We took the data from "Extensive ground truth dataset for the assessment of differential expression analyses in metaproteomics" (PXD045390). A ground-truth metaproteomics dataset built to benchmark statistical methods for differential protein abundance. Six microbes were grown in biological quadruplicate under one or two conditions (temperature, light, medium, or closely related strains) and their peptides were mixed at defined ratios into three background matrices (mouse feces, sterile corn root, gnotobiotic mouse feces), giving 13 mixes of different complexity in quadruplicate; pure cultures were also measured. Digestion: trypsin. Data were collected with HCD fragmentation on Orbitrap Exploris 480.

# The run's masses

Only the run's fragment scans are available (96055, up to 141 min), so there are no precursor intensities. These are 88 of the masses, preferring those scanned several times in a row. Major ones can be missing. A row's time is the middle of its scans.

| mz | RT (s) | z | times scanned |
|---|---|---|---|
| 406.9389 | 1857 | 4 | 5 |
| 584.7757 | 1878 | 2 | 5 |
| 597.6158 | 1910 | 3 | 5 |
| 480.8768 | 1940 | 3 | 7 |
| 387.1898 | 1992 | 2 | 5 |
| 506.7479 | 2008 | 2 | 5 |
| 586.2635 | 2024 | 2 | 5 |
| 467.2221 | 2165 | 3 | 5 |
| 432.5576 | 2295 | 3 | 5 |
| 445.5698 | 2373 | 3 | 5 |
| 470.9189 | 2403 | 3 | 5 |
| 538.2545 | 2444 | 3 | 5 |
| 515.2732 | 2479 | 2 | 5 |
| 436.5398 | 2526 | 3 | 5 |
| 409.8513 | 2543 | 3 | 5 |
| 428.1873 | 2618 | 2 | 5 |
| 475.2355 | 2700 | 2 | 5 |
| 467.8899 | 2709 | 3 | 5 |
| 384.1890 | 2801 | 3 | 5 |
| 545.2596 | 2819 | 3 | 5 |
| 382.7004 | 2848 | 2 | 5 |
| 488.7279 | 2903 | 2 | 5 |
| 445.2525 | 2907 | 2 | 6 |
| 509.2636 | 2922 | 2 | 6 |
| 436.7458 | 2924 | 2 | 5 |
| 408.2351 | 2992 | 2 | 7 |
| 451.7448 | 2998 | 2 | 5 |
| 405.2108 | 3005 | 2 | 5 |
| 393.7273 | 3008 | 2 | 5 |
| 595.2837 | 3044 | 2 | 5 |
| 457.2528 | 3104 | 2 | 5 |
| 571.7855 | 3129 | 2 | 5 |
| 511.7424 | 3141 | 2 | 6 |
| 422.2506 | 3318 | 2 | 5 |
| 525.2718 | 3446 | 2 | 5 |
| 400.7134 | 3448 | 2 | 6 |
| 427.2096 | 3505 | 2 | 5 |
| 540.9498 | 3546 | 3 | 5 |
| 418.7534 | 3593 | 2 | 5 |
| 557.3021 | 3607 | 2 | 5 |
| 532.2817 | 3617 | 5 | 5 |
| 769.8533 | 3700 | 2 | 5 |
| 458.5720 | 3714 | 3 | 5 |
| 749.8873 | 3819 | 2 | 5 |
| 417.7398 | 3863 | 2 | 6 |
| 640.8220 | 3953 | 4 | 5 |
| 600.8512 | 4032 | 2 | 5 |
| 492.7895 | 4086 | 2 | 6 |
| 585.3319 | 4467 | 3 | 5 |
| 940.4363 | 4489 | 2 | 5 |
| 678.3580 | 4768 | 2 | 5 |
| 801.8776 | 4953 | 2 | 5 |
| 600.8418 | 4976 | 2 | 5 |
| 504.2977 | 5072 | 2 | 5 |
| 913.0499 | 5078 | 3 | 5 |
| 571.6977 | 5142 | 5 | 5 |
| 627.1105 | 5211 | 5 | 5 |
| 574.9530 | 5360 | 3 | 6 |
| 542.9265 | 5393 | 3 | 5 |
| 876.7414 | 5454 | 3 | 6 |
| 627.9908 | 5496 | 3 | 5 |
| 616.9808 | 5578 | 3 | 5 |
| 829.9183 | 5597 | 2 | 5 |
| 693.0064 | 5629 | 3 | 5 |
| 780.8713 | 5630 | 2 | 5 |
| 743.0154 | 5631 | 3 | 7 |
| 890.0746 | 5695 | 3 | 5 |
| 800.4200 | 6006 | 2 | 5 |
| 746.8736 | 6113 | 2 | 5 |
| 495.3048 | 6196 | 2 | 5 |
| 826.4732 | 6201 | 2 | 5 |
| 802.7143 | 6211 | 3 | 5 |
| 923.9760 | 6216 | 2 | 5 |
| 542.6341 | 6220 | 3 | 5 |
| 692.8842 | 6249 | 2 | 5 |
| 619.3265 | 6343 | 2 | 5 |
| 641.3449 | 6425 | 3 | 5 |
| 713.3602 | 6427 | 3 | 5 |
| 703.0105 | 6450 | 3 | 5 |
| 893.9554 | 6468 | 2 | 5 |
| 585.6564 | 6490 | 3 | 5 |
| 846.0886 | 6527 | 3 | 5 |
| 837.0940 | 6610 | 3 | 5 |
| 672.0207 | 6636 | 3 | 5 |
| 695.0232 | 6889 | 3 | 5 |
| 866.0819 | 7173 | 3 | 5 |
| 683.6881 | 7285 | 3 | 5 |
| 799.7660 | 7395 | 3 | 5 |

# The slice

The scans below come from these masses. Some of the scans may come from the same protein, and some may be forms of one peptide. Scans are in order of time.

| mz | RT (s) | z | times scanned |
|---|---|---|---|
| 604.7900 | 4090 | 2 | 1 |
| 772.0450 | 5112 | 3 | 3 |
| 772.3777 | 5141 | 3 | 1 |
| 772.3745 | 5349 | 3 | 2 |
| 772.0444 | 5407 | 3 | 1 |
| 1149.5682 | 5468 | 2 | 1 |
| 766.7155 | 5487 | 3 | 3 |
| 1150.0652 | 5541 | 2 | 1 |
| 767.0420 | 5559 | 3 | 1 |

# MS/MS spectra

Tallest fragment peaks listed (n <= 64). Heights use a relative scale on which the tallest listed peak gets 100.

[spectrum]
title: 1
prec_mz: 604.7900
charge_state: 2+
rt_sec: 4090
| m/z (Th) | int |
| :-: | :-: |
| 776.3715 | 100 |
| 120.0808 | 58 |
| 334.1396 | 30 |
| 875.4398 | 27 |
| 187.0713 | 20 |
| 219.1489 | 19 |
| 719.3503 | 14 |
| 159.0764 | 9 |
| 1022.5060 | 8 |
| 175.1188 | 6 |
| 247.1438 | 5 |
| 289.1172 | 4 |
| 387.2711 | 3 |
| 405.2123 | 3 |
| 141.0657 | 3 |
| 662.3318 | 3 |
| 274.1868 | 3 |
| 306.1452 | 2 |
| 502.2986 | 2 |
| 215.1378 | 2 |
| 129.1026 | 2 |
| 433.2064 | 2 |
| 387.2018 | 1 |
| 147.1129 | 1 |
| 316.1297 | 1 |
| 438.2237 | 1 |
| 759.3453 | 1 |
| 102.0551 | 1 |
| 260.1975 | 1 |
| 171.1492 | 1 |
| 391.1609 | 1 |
Ions assigned:
| m/z | ion |
|---|---|
| 175.12 | y1 |
| 274.19 | y2 |
| 387.27 | y3 |
| 502.30 | y4 |
| 662.33 | y5 |
| 719.35 | y6 |
| 776.37 | y7 |
| 875.44 | y8 |
| 438.22 | y8++ |
| 1022.51 | y9 |
| 187.07 | b2 |
| 334.14 | b3 |
| 433.21 | b4 |
| 759.35 | y7-NH3 |
| 316.13 | b3-H2O |
| 159.08 | a2 |
| 306.15 | a3 |
| 405.21 | a4 |
| 219.15 | internal FV-CO |
| 247.14 | internal FV |
| 102.06 | immonium E |
| 120.08 | immonium F |
Possible peptides:
1. GEFVGGC[Carbamidomethyl]DIVR - 99%
Source protein: Glutaredoxin (RL2615, Q1MG20, Rhizobium johnstonii)

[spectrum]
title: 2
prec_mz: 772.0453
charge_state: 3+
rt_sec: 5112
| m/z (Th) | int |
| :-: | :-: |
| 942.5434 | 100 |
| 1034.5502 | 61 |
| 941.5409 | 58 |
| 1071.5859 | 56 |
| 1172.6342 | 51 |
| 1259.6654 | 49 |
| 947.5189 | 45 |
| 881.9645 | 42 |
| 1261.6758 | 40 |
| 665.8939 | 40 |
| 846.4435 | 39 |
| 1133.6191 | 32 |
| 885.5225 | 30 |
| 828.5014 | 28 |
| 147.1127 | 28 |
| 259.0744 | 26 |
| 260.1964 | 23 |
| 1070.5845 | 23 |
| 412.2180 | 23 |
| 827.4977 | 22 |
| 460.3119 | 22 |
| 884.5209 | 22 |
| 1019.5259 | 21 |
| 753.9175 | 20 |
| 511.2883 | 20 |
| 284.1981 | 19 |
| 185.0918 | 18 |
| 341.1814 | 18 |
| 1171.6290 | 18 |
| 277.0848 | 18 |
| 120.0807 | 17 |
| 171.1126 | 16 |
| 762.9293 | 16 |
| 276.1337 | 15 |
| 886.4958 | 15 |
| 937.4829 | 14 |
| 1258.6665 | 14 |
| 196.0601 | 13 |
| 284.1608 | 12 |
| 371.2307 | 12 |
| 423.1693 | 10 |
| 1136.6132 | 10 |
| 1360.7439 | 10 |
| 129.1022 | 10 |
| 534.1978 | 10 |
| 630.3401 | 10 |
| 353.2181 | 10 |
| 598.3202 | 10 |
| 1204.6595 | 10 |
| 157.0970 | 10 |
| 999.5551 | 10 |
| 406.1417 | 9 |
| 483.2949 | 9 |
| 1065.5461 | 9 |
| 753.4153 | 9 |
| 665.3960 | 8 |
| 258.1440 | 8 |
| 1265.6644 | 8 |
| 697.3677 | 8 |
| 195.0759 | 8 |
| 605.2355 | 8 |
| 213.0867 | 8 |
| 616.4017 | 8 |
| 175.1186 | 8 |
Ions assigned:
| m/z | ion |
|---|---|
| 175.12 | y1 |
| 999.56 | y9 |
| 1136.61 | y10 |
| 753.42 | y13++ |
| 846.44 | y15++ |
| 881.96 | y16++ |
| 1019.53 | y18++ |
| 277.08 | b2 |
| 937.48 | y17-NH3++ |
| 213.09 | b2-CH4SO |
| 259.07 | b2-H2O |
| 406.14 | b3-H2O |
| 534.20 | b4-H2O |
| 605.24 | b5-H2O |
| 120.08 | immonium F |
Possible peptides:
1. EM[Oxidation]FQAGELQQHLQENGIAVR - 90%
Source protein: Glutaredoxin (RL2615, Q1MG20, Rhizobium johnstonii)
Further peaks fit a co-eluting peptide: LGLSTEGGPNGVTVLK, charge 2, m/z 771.43; its peaks: y1 147.11, b2 171.11, y2 260.20, b3 284.20, b4 371.23, y4 460.31, y6 616.40, y8 827.50, y9 884.52, y10 941.54, y11 1070.58, y12 1171.63, y13 1258.67

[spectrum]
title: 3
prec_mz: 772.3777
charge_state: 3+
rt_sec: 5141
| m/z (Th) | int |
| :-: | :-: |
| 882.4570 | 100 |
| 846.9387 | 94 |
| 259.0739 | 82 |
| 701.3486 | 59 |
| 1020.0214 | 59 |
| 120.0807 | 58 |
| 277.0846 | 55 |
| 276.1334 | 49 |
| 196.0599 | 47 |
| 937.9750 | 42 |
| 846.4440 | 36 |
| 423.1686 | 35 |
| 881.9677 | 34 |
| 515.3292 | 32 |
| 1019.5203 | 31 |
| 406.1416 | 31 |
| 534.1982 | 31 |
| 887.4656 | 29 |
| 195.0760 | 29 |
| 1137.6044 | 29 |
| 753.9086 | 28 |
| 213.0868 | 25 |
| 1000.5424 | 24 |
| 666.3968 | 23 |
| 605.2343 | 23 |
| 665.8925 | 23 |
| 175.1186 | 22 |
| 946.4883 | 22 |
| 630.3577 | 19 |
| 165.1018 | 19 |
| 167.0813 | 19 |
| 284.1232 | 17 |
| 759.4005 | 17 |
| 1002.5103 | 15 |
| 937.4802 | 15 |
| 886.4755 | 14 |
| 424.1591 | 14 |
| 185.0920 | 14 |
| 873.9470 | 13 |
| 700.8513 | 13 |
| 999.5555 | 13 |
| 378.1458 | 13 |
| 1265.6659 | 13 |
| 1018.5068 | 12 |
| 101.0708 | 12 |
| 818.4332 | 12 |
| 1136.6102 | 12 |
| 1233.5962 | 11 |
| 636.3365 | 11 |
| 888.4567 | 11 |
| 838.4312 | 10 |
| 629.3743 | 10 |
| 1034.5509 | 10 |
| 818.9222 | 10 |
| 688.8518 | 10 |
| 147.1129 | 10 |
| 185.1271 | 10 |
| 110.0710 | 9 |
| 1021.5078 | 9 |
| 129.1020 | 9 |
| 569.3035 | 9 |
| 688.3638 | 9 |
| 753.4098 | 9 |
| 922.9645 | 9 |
Relative to scan 2, this peptide measures about 1.00 Da heavier. The peaks in common include scan 2's b2 and y1. Shifted by that mass, divided by the ion's charge: that scan's y9 to 1000.54, y10 to 1137.60, y13++ to 753.91, y15++ to 846.94, y16++ to 882.46.
Ions assigned:
| m/z | ion |
|---|---|
| 175.12 | y1 |
| 515.33 | y5 |
| 630.36 | y6 |
| 759.40 | y7 |
| 887.47 | y8 |
| 1000.54 | y9 |
| 1137.60 | y10 |
| 569.30 | y10++ |
| 1265.67 | y11 |
| 753.91 | y13++ |
| 818.43 | y14++ |
| 846.94 | y15++ |
| 882.46 | y16++ |
| 946.49 | y17++ |
| 1020.02 | y18++ |
| 277.08 | b2 |
| 424.16 | b3 |
| 688.36 | y12-H2O++ |
| 688.85 | y12-NH3++ |
| 838.43 | y15-NH3++ |
| 873.95 | y16-NH3++ |
| 937.48 | y17-H2O++ |
| 937.98 | y17-NH3++ |
| 213.09 | b2-CH4SO |
| 259.07 | b2-H2O |
| 406.14 | b3-H2O |
| 534.20 | b4-H2O |
| 605.23 | b5-H2O |
| 185.13 | internal IA |
| 276.13 | internal FQ |
| 423.17 | internal M[Oxidation]FQ |
| 101.07 | immonium Q |
| 110.07 | immonium H |
| 120.08 | immonium F |
Possible peptides:
1. EM[Oxidation]FQAGELQQHLQEN[Deamidated]GIAVR - 98%
Source protein: Glutaredoxin (RL2615, Q1MG20, Rhizobium johnstonii)

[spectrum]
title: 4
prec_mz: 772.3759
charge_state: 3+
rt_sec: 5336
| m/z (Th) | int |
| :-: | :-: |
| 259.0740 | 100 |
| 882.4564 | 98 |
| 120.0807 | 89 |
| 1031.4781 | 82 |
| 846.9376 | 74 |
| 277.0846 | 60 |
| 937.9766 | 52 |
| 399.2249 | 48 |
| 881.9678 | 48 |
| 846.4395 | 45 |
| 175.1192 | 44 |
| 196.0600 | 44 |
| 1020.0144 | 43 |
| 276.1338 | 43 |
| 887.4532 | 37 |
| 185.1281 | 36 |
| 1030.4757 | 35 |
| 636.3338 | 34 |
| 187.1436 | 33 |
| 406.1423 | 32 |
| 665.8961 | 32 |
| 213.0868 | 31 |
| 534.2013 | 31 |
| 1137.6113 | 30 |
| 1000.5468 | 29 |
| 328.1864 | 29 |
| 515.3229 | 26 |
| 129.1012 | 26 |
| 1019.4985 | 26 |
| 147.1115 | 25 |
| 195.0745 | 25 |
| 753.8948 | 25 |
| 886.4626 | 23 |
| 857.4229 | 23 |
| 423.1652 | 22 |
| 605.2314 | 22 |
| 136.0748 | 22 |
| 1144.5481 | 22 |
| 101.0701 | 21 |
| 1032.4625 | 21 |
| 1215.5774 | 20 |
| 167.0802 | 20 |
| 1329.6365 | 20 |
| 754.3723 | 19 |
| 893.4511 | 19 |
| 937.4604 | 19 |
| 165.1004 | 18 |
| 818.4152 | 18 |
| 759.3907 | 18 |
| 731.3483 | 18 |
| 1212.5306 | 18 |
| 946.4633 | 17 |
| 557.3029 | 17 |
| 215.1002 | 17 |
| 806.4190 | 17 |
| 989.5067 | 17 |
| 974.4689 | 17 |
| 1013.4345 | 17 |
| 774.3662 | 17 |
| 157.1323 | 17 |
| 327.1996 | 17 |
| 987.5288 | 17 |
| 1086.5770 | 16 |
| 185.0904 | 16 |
The same precursor as scan 3, but 3 min later. Recurring here: scan 3's y8, y9, y10, y13++, y14++, y15++, y16++ and y18++.
Ions assigned:
| m/z | ion |
|---|---|
| 175.12 | y1 |
| 515.32 | y5 |
| 759.39 | y7 |
| 887.45 | y8 |
| 1000.55 | y9 |
| 1137.61 | y10 |
| 753.89 | y13++ |
| 818.42 | y14++ |
| 846.94 | y15++ |
| 882.46 | y16++ |
| 1020.01 | y18++ |
| 277.08 | b2 |
| 937.98 | y17-NH3++ |
| 213.09 | b2-CH4SO |
| 259.07 | b2-H2O |
| 406.14 | b3-H2O |
| 534.20 | b4-H2O |
| 605.23 | b5-H2O |
| 1032.46 | b9-H2O |
| 157.13 | internal IA-CO |
| 185.13 | internal IA |
| 276.13 | internal FQ |
| 423.17 | internal M[Oxidation]FQ |
| 101.07 | immonium Q |
| 120.08 | immonium F |
Possible peptides:
1. EM[Oxidation]FQAGELQQHLQEN[Deamidated]GIAVR - 95%
Source protein: Glutaredoxin (RL2615, Q1MG20, Rhizobium johnstonii)

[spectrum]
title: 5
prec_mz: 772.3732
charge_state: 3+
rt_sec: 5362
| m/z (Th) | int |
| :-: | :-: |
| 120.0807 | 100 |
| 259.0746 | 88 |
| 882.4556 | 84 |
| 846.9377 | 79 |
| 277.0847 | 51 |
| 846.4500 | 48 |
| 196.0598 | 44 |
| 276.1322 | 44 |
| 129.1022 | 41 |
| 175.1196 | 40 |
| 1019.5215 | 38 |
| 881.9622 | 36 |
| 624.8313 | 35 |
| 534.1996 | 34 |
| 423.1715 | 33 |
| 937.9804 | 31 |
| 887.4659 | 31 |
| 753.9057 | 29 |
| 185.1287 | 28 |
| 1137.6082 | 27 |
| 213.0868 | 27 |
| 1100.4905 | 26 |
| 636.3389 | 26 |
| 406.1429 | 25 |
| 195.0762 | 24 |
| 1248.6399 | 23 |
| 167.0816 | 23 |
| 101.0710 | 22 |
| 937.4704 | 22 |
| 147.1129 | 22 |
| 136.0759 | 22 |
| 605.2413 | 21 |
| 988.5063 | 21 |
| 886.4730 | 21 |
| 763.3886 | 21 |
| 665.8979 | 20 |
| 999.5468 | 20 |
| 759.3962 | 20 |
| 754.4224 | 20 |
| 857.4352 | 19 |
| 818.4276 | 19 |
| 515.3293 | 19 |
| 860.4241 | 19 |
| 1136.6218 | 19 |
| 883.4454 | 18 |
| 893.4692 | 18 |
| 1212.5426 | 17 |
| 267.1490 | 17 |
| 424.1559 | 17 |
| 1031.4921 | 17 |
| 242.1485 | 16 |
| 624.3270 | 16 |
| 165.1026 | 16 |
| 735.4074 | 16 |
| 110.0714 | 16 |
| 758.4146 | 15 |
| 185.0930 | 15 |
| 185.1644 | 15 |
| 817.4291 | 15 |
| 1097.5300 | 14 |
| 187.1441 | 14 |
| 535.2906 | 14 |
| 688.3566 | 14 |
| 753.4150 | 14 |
Ions assigned:
| m/z | ion |
|---|---|
| 175.12 | y1 |
| 515.33 | y5 |
| 759.40 | y7 |
| 887.47 | y8 |
| 1137.61 | y10 |
| 753.91 | y13++ |
| 818.43 | y14++ |
| 846.94 | y15++ |
| 882.46 | y16++ |
| 277.08 | b2 |
| 424.16 | b3 |
| 1248.64 | y11-NH3 |
| 624.33 | y11-H2O++ |
| 624.83 | y11-NH3++ |
| 688.36 | y12-H2O++ |
| 937.47 | y17-H2O++ |
| 937.98 | y17-NH3++ |
| 213.09 | b2-CH4SO |
| 259.07 | b2-H2O |
| 406.14 | b3-H2O |
| 534.20 | b4-H2O |
| 605.24 | b5-H2O |
| 185.13 | internal IA |
| 242.15 | internal LQ |
| 276.13 | internal FQ |
| 423.17 | internal M[Oxidation]FQ |
| 101.07 | immonium Q |
| 110.07 | immonium H |
| 120.08 | immonium F |
Possible peptides:
1. EM[Oxidation]FQAGELQQHLQEN[Deamidated]GIAVR - 50%
2. EM[Oxidation]FQAGELQQ[Deamidated]HLQENGIAVR - 20%
3. EM[Oxidation]FQAGELQ[Deamidated]QHLQENGIAVR - 20%
The peaks do not settle the modification site.
Source protein: Glutaredoxin (RL2615, Q1MG20, Rhizobium johnstonii)

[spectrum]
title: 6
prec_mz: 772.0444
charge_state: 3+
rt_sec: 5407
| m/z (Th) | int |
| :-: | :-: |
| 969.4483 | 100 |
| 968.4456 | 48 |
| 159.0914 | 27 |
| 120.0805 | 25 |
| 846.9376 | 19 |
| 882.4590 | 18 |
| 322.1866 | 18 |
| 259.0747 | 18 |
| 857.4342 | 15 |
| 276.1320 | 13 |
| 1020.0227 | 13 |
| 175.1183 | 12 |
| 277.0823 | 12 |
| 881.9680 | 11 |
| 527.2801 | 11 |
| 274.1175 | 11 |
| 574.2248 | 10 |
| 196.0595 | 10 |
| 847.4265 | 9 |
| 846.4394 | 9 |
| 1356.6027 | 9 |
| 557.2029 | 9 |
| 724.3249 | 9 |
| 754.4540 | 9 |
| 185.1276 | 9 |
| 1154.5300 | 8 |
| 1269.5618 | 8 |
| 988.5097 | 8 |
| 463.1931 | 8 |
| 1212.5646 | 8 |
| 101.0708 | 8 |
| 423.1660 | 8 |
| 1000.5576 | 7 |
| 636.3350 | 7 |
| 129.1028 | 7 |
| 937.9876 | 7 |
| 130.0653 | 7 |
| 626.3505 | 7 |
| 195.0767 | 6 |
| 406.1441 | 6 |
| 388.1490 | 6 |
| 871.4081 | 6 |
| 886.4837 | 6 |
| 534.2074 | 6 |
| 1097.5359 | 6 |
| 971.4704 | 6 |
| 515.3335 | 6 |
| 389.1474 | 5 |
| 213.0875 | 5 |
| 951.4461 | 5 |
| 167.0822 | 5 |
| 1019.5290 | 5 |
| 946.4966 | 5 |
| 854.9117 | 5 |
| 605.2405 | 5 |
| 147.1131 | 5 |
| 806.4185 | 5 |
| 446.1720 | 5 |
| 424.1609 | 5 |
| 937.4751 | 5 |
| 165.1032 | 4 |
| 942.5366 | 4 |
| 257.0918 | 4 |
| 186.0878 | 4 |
Same precursor as scan 2, but 5 min later. Shared peaks include scan 2's b2, y1, y15++, y16++ and y18++.
Ions assigned:
| m/z | ion |
|---|---|
| 175.12 | y1 |
| 515.33 | y5 |
| 886.48 | y8 |
| 846.44 | y15++ |
| 881.97 | y16++ |
| 1019.53 | y18++ |
| 277.08 | b2 |
| 424.16 | b3 |
| 937.48 | y17-NH3++ |
| 213.09 | b2-CH4SO |
| 259.07 | b2-H2O |
| 406.14 | b3-H2O |
| 534.21 | b4-H2O |
| 605.24 | b5-H2O |
| 101.07 | immonium Q |
| 120.08 | immonium F |
| 846.94 | y15++ iso1 |
Possible peptides:
1. EM[Oxidation]FQAGELQQHLQENGIAVR - 90%
Source protein: Glutaredoxin (RL2615, Q1MG20, Rhizobium johnstonii)
Further peaks fit a co-eluting peptide: WSDGQPFTADDFR, charge 2, m/z 771.33; its peaks: b2 274.12, y2 322.19, b3 389.15, b4 446.17, b5 574.22, y6 724.32, y8 968.45

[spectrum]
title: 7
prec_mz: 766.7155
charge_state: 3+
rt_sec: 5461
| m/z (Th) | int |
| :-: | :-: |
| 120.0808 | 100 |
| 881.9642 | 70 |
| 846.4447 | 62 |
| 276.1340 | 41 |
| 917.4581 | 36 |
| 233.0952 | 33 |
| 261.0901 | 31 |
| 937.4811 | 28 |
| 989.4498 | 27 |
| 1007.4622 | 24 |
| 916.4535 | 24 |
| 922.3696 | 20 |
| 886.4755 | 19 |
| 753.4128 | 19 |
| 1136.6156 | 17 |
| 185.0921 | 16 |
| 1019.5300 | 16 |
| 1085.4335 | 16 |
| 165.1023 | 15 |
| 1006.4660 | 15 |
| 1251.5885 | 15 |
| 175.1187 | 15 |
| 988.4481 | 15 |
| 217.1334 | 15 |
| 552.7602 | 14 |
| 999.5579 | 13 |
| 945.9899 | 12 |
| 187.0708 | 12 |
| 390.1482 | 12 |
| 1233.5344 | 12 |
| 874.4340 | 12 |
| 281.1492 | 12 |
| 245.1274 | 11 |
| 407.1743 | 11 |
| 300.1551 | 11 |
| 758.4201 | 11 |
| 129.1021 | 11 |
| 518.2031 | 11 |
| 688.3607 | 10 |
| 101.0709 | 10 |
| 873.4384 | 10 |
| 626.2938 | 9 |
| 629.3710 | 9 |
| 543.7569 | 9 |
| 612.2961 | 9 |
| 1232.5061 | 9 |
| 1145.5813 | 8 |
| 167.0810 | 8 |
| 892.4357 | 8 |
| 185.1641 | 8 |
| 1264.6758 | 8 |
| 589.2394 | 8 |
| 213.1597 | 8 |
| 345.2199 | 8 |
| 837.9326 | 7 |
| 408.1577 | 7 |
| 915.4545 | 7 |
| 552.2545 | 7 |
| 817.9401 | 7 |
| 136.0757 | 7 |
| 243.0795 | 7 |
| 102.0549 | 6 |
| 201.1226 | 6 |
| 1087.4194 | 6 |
Relative to scan 6, this peptide measures about 15.99 Da lighter. Recurring here: scan 6's y1, y8, y15++, y16++ and y18++. Shifted by that mass: that scan's b2 to 261.09.
Ions assigned:
| m/z | ion |
|---|---|
| 175.12 | y1 |
| 345.22 | y3 |
| 629.37 | y6 |
| 758.42 | y7 |
| 886.48 | y8 |
| 999.56 | y9 |
| 1136.62 | y10 |
| 1264.68 | y11 |
| 753.41 | y13++ |
| 817.94 | y14++ |
| 846.44 | y15++ |
| 881.96 | y16++ |
| 945.99 | y17++ |
| 1019.53 | y18++ |
| 261.09 | b2 |
| 408.16 | b3 |
| 688.36 | y12-NH3++ |
| 837.93 | y15-NH3++ |
| 937.48 | y17-NH3++ |
| 243.08 | b2-H2O |
| 390.15 | b3-H2O |
| 518.20 | b4-H2O |
| 589.24 | b5-H2O |
| 102.05 | a1 |
| 233.10 | a2 |
| 187.07 | internal GE |
| 276.13 | internal FQ |
| 300.16 | internal GEL |
| 407.17 | internal MFQ |
| 101.07 | immonium Q |
| 120.08 | immonium F |
Possible peptides:
1. EMFQAGELQQHLQENGIAVR - 99%
Source protein: Glutaredoxin (RL2615, Q1MG20, Rhizobium johnstonii)

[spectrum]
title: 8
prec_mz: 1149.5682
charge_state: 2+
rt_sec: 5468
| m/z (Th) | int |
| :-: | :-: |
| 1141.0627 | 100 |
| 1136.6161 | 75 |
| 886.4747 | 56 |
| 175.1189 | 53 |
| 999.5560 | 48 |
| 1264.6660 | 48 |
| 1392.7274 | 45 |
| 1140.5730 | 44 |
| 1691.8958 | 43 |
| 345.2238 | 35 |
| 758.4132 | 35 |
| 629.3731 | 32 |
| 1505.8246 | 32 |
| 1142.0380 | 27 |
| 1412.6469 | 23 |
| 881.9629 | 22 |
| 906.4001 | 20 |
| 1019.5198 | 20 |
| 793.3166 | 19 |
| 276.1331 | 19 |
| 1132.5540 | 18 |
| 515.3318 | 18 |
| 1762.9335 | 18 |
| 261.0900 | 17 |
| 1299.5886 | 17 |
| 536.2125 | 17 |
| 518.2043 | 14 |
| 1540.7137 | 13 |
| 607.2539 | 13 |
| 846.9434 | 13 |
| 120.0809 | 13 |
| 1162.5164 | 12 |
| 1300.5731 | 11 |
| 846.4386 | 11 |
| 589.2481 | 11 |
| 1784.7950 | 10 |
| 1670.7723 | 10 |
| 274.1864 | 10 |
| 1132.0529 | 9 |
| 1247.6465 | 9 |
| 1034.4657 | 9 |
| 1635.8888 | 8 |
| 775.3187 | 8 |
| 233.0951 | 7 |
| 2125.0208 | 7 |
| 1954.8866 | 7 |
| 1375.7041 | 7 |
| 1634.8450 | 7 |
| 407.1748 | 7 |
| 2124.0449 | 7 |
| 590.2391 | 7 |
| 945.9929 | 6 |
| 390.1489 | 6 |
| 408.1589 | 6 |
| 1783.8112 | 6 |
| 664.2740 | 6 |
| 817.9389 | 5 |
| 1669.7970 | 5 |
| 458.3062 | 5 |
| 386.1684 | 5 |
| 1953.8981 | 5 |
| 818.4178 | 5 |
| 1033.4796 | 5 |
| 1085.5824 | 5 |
The same neutral mass as scan 7, at another charge and at about the same time. Recurring here: that scan's y9, y10, y11, y14++, y15++, y16++, y17++ and y18++.
Ions assigned:
| m/z | ion |
|---|---|
| 175.12 | y1 |
| 274.19 | y2 |
| 345.22 | y3 |
| 458.31 | y4 |
| 515.33 | y5 |
| 629.37 | y6 |
| 758.41 | y7 |
| 886.47 | y8 |
| 999.56 | y9 |
| 1136.62 | y10 |
| 1264.67 | y11 |
| 1392.73 | y12 |
| 1505.82 | y13 |
| 1634.85 | y14 |
| 817.94 | y14++ |
| 1691.90 | y15 |
| 846.44 | y15++ |
| 1762.93 | y16 |
| 881.96 | y16++ |
| 945.99 | y17++ |
| 1019.52 | y18++ |
| 261.09 | b2 |
| 408.16 | b3 |
| 536.21 | b4 |
| 607.25 | b5 |
| 664.27 | b6 |
| 793.32 | b7 |
| 906.40 | b8 |
| 1034.47 | b9 |
| 1162.52 | b10 |
| 1299.59 | b11 |
| 1412.65 | b12 |
| 1540.71 | b13 |
| 1669.80 | b14 |
| 1783.81 | b15 |
| 1953.90 | b17 |
| 2124.04 | b19 |
| 1247.65 | y11-NH3 |
| 1375.70 | y12-NH3 |
| 390.15 | b3-H2O |
| 518.20 | b4-H2O |
| 589.25 | b5-H2O |
| 590.24 | b5-NH3 |
| 775.32 | b7-H2O |
| 233.10 | a2 |
| 1140.57 | precursor-H2O++ |
| 1141.06 | precursor-NH3++ |
| 276.13 | internal FQ |
| 386.17 | internal QAGE |
| 407.17 | internal MFQ |
| 120.08 | immonium F |
| 846.94 | y15++ iso1 |
| 1954.89 | b17 iso1 |
Possible peptides:
1. EMFQAGELQQHLQENGIAVR - 99%
Source protein: Glutaredoxin (RL2615, Q1MG20, Rhizobium johnstonii)

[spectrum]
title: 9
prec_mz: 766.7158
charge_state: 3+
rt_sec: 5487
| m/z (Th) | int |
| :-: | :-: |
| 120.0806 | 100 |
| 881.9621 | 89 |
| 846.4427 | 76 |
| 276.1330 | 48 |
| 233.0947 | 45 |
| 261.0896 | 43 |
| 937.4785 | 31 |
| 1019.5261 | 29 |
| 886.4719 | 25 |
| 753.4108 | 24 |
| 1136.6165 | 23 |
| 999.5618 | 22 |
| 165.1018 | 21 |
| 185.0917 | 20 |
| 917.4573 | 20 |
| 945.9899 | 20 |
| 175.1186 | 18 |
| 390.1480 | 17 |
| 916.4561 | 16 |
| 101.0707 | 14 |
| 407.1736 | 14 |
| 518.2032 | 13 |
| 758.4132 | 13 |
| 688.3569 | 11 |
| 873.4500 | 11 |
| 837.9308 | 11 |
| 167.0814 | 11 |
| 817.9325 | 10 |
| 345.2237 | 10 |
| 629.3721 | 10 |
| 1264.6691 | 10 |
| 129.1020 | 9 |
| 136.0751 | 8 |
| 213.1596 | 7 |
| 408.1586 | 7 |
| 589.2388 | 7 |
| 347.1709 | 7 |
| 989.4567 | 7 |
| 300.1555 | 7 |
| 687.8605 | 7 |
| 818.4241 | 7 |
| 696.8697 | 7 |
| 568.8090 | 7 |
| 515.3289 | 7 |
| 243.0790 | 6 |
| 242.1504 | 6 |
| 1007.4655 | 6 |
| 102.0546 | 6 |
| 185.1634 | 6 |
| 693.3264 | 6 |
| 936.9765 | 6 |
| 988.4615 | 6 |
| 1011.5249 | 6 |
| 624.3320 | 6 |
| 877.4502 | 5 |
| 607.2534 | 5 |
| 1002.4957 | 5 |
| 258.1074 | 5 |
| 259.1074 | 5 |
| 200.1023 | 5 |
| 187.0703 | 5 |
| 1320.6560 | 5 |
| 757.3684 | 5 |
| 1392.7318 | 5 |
The same precursor as scan 7 and at about the same time. The peaks in common include scan 7's y10, y11, y13++, y14++, y15++, y16++, y17++ and y18++.
Ions assigned:
| m/z | ion |
|---|---|
| 175.12 | y1 |
| 345.22 | y3 |
| 515.33 | y5 |
| 629.37 | y6 |
| 758.41 | y7 |
| 886.47 | y8 |
| 999.56 | y9 |
| 1136.62 | y10 |
| 568.81 | y10++ |
| 1264.67 | y11 |
| 1392.73 | y12 |
| 696.87 | y12++ |
| 753.41 | y13++ |
| 817.93 | y14++ |
| 846.44 | y15++ |
| 881.96 | y16++ |
| 945.99 | y17++ |
| 1019.53 | y18++ |
| 261.09 | b2 |
| 408.16 | b3 |
| 607.25 | b5 |
| 624.33 | y11-NH3++ |
| 687.86 | y12-H2O++ |
| 688.36 | y12-NH3++ |
| 837.93 | y15-NH3++ |
| 873.45 | y16-NH3++ |
| 936.98 | y17-H2O++ |
| 937.48 | y17-NH3++ |
| 243.08 | b2-H2O |
| 390.15 | b3-H2O |
| 518.20 | b4-H2O |
| 589.24 | b5-H2O |
| 102.05 | a1 |
| 233.09 | a2 |
| 187.07 | internal GE |
| 200.10 | internal QA |
| 242.15 | internal LQ |
| 258.11 | internal QE |
| 276.13 | internal FQ |
| 300.16 | internal GEL |
| 347.17 | internal FQA |
| 407.17 | internal MFQ |
| 101.07 | immonium Q |
| 120.08 | immonium F |
Possible peptides:
1. EMFQAGELQQHLQENGIAVR - 99%
Source protein: Glutaredoxin (RL2615, Q1MG20, Rhizobium johnstonii)

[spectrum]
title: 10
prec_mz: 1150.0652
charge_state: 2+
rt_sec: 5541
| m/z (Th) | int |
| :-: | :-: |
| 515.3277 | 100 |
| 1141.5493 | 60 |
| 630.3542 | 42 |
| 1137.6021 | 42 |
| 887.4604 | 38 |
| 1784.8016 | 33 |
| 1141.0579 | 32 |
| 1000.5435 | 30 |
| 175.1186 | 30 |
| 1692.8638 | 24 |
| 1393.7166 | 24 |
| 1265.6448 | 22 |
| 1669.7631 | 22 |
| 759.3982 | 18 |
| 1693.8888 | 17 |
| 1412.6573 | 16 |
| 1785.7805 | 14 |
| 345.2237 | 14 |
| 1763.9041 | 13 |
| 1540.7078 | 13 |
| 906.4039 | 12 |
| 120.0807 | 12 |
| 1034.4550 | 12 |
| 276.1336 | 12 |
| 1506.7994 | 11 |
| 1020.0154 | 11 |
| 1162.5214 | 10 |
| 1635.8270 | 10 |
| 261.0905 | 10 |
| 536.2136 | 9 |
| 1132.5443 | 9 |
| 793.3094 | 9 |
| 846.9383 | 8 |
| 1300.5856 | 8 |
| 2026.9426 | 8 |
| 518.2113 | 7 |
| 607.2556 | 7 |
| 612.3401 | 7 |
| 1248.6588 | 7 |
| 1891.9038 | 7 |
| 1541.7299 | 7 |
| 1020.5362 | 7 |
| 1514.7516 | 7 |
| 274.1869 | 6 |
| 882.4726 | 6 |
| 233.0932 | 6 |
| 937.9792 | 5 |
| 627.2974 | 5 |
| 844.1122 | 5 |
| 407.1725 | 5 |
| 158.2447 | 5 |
Relative to scan 9, the neutral mass is about 0.99 Da heavier. The peaks in common include scan 9's b2, b5, y1, y3 and y5. Moved by the same mass: that scan's y6 to 630.35, y7 to 759.40, y8 to 887.46, y9 to 1000.54, y10 to 1137.60.
Ions assigned:
| m/z | ion |
|---|---|
| 175.12 | y1 |
| 274.19 | y2 |
| 345.22 | y3 |
| 515.33 | y5 |
| 630.35 | y6 |
| 759.40 | y7 |
| 887.46 | y8 |
| 1000.54 | y9 |
| 1137.60 | y10 |
| 1265.64 | y11 |
| 1393.72 | y12 |
| 1506.80 | y13 |
| 1635.83 | y14 |
| 1692.86 | y15 |
| 846.94 | y15++ |
| 1763.90 | y16 |
| 1020.02 | y18++ |
| 261.09 | b2 |
| 536.21 | b4 |
| 607.26 | b5 |
| 793.31 | b7 |
| 906.40 | b8 |
| 1034.46 | b9 |
| 1162.52 | b10 |
| 1412.66 | b12 |
| 1540.71 | b13 |
| 1669.76 | b14 |
| 1784.80 | b15 |
| 937.98 | y17-NH3++ |
| 518.21 | b4-H2O |
| 233.09 | a2 |
| 1141.06 | precursor-H2O++ |
| 1141.55 | precursor-NH3++ |
| 276.13 | internal FQ |
| 407.17 | internal MFQ |
| 120.08 | immonium F |
Possible peptides:
1. EMFQAGELQQHLQEN[Deamidated]GIAVR - 99%
Source protein: Glutaredoxin (RL2615, Q1MG20, Rhizobium johnstonii)

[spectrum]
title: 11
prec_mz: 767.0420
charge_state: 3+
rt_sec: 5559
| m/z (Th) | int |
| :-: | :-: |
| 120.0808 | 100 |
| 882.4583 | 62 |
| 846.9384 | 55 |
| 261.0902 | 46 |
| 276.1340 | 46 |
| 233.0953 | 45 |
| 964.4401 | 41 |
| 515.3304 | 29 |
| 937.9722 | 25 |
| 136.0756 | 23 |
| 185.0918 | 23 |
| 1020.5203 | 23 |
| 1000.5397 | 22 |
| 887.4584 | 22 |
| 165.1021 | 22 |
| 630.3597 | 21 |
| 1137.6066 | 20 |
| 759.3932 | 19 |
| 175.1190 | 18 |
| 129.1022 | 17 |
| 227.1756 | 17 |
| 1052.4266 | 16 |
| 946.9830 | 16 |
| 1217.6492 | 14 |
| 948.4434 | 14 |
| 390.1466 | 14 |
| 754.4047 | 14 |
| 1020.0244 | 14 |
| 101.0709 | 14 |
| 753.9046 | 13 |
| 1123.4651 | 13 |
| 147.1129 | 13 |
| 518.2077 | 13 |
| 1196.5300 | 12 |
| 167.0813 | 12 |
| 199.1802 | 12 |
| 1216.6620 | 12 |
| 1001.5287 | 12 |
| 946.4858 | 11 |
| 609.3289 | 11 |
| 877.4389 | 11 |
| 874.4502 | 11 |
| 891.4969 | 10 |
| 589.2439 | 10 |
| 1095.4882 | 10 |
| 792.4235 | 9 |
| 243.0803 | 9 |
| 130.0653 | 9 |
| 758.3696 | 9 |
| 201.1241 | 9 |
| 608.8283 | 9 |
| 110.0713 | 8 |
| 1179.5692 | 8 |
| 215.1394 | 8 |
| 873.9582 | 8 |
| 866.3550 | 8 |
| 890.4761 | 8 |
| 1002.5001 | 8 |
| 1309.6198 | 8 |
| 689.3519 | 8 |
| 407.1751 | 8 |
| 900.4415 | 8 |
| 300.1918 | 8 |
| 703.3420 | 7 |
The same neutral mass as scan 10, in a different charge state and at about the same time. Recurring here: scan 10's y5, y6, y7, y8, y9, y10, y15++ and y18++.
Ions assigned:
| m/z | ion |
|---|---|
| 175.12 | y1 |
| 515.33 | y5 |
| 630.36 | y6 |
| 759.39 | y7 |
| 887.46 | y8 |
| 1000.54 | y9 |
| 1137.61 | y10 |
| 753.90 | y13++ |
| 846.94 | y15++ |
| 882.46 | y16++ |
| 946.49 | y17++ |
| 1020.02 | y18++ |
| 261.09 | b2 |
| 937.97 | y17-NH3++ |
| 243.08 | b2-H2O |
| 390.15 | b3-H2O |
| 518.21 | b4-H2O |
| 589.24 | b5-H2O |
| 233.10 | a2 |
| 276.13 | internal FQ |
| 407.18 | internal MFQ |
| 101.07 | immonium Q |
| 110.07 | immonium H |
| 120.08 | immonium F |
| 754.40 | y13++ iso1 |
| 946.98 | y17++ iso1 |
| 1020.52 | y18++ iso1 |
Possible peptides:
1. EMFQAGELQQHLQEN[Deamidated]GIAVR - 99%
Source protein: Glutaredoxin (RL2615, Q1MG20, Rhizobium johnstonii)

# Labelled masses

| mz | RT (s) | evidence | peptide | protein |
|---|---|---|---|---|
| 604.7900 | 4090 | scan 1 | GEFVGGC[Carbamidomethyl]DIVR | Glutaredoxin (Q1MG20) |
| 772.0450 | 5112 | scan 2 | EM[Oxidation]FQAGELQQHLQENGIAVR | Glutaredoxin (Q1MG20) |
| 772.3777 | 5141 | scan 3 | EM[Oxidation]FQAGELQQHLQEN[Deamidated]GIAVR | Glutaredoxin (Q1MG20) |
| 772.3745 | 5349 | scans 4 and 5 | EM[Oxidation]FQAGELQQHLQEN[Deamidated]GIAVR | Glutaredoxin (Q1MG20) |
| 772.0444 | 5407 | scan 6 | EM[Oxidation]FQAGELQQHLQENGIAVR | Glutaredoxin (Q1MG20) |
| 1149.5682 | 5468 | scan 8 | EMFQAGELQQHLQENGIAVR | Glutaredoxin (Q1MG20) |
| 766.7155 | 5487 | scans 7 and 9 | EMFQAGELQQHLQENGIAVR | Glutaredoxin (Q1MG20) |
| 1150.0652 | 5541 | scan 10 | EMFQAGELQQHLQEN[Deamidated]GIAVR | Glutaredoxin (Q1MG20) |
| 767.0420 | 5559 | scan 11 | EMFQAGELQQHLQEN[Deamidated]GIAVR | Glutaredoxin (Q1MG20) |

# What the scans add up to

- Scans 1, 2, 3, 4, 5, 6, 7, 8, 9, 10 and 11: 2 peptides of Glutaredoxin (RL2615, Q1MG20, Rhizobium johnstonii). These scans cover residues 78-108 of its 111 residues.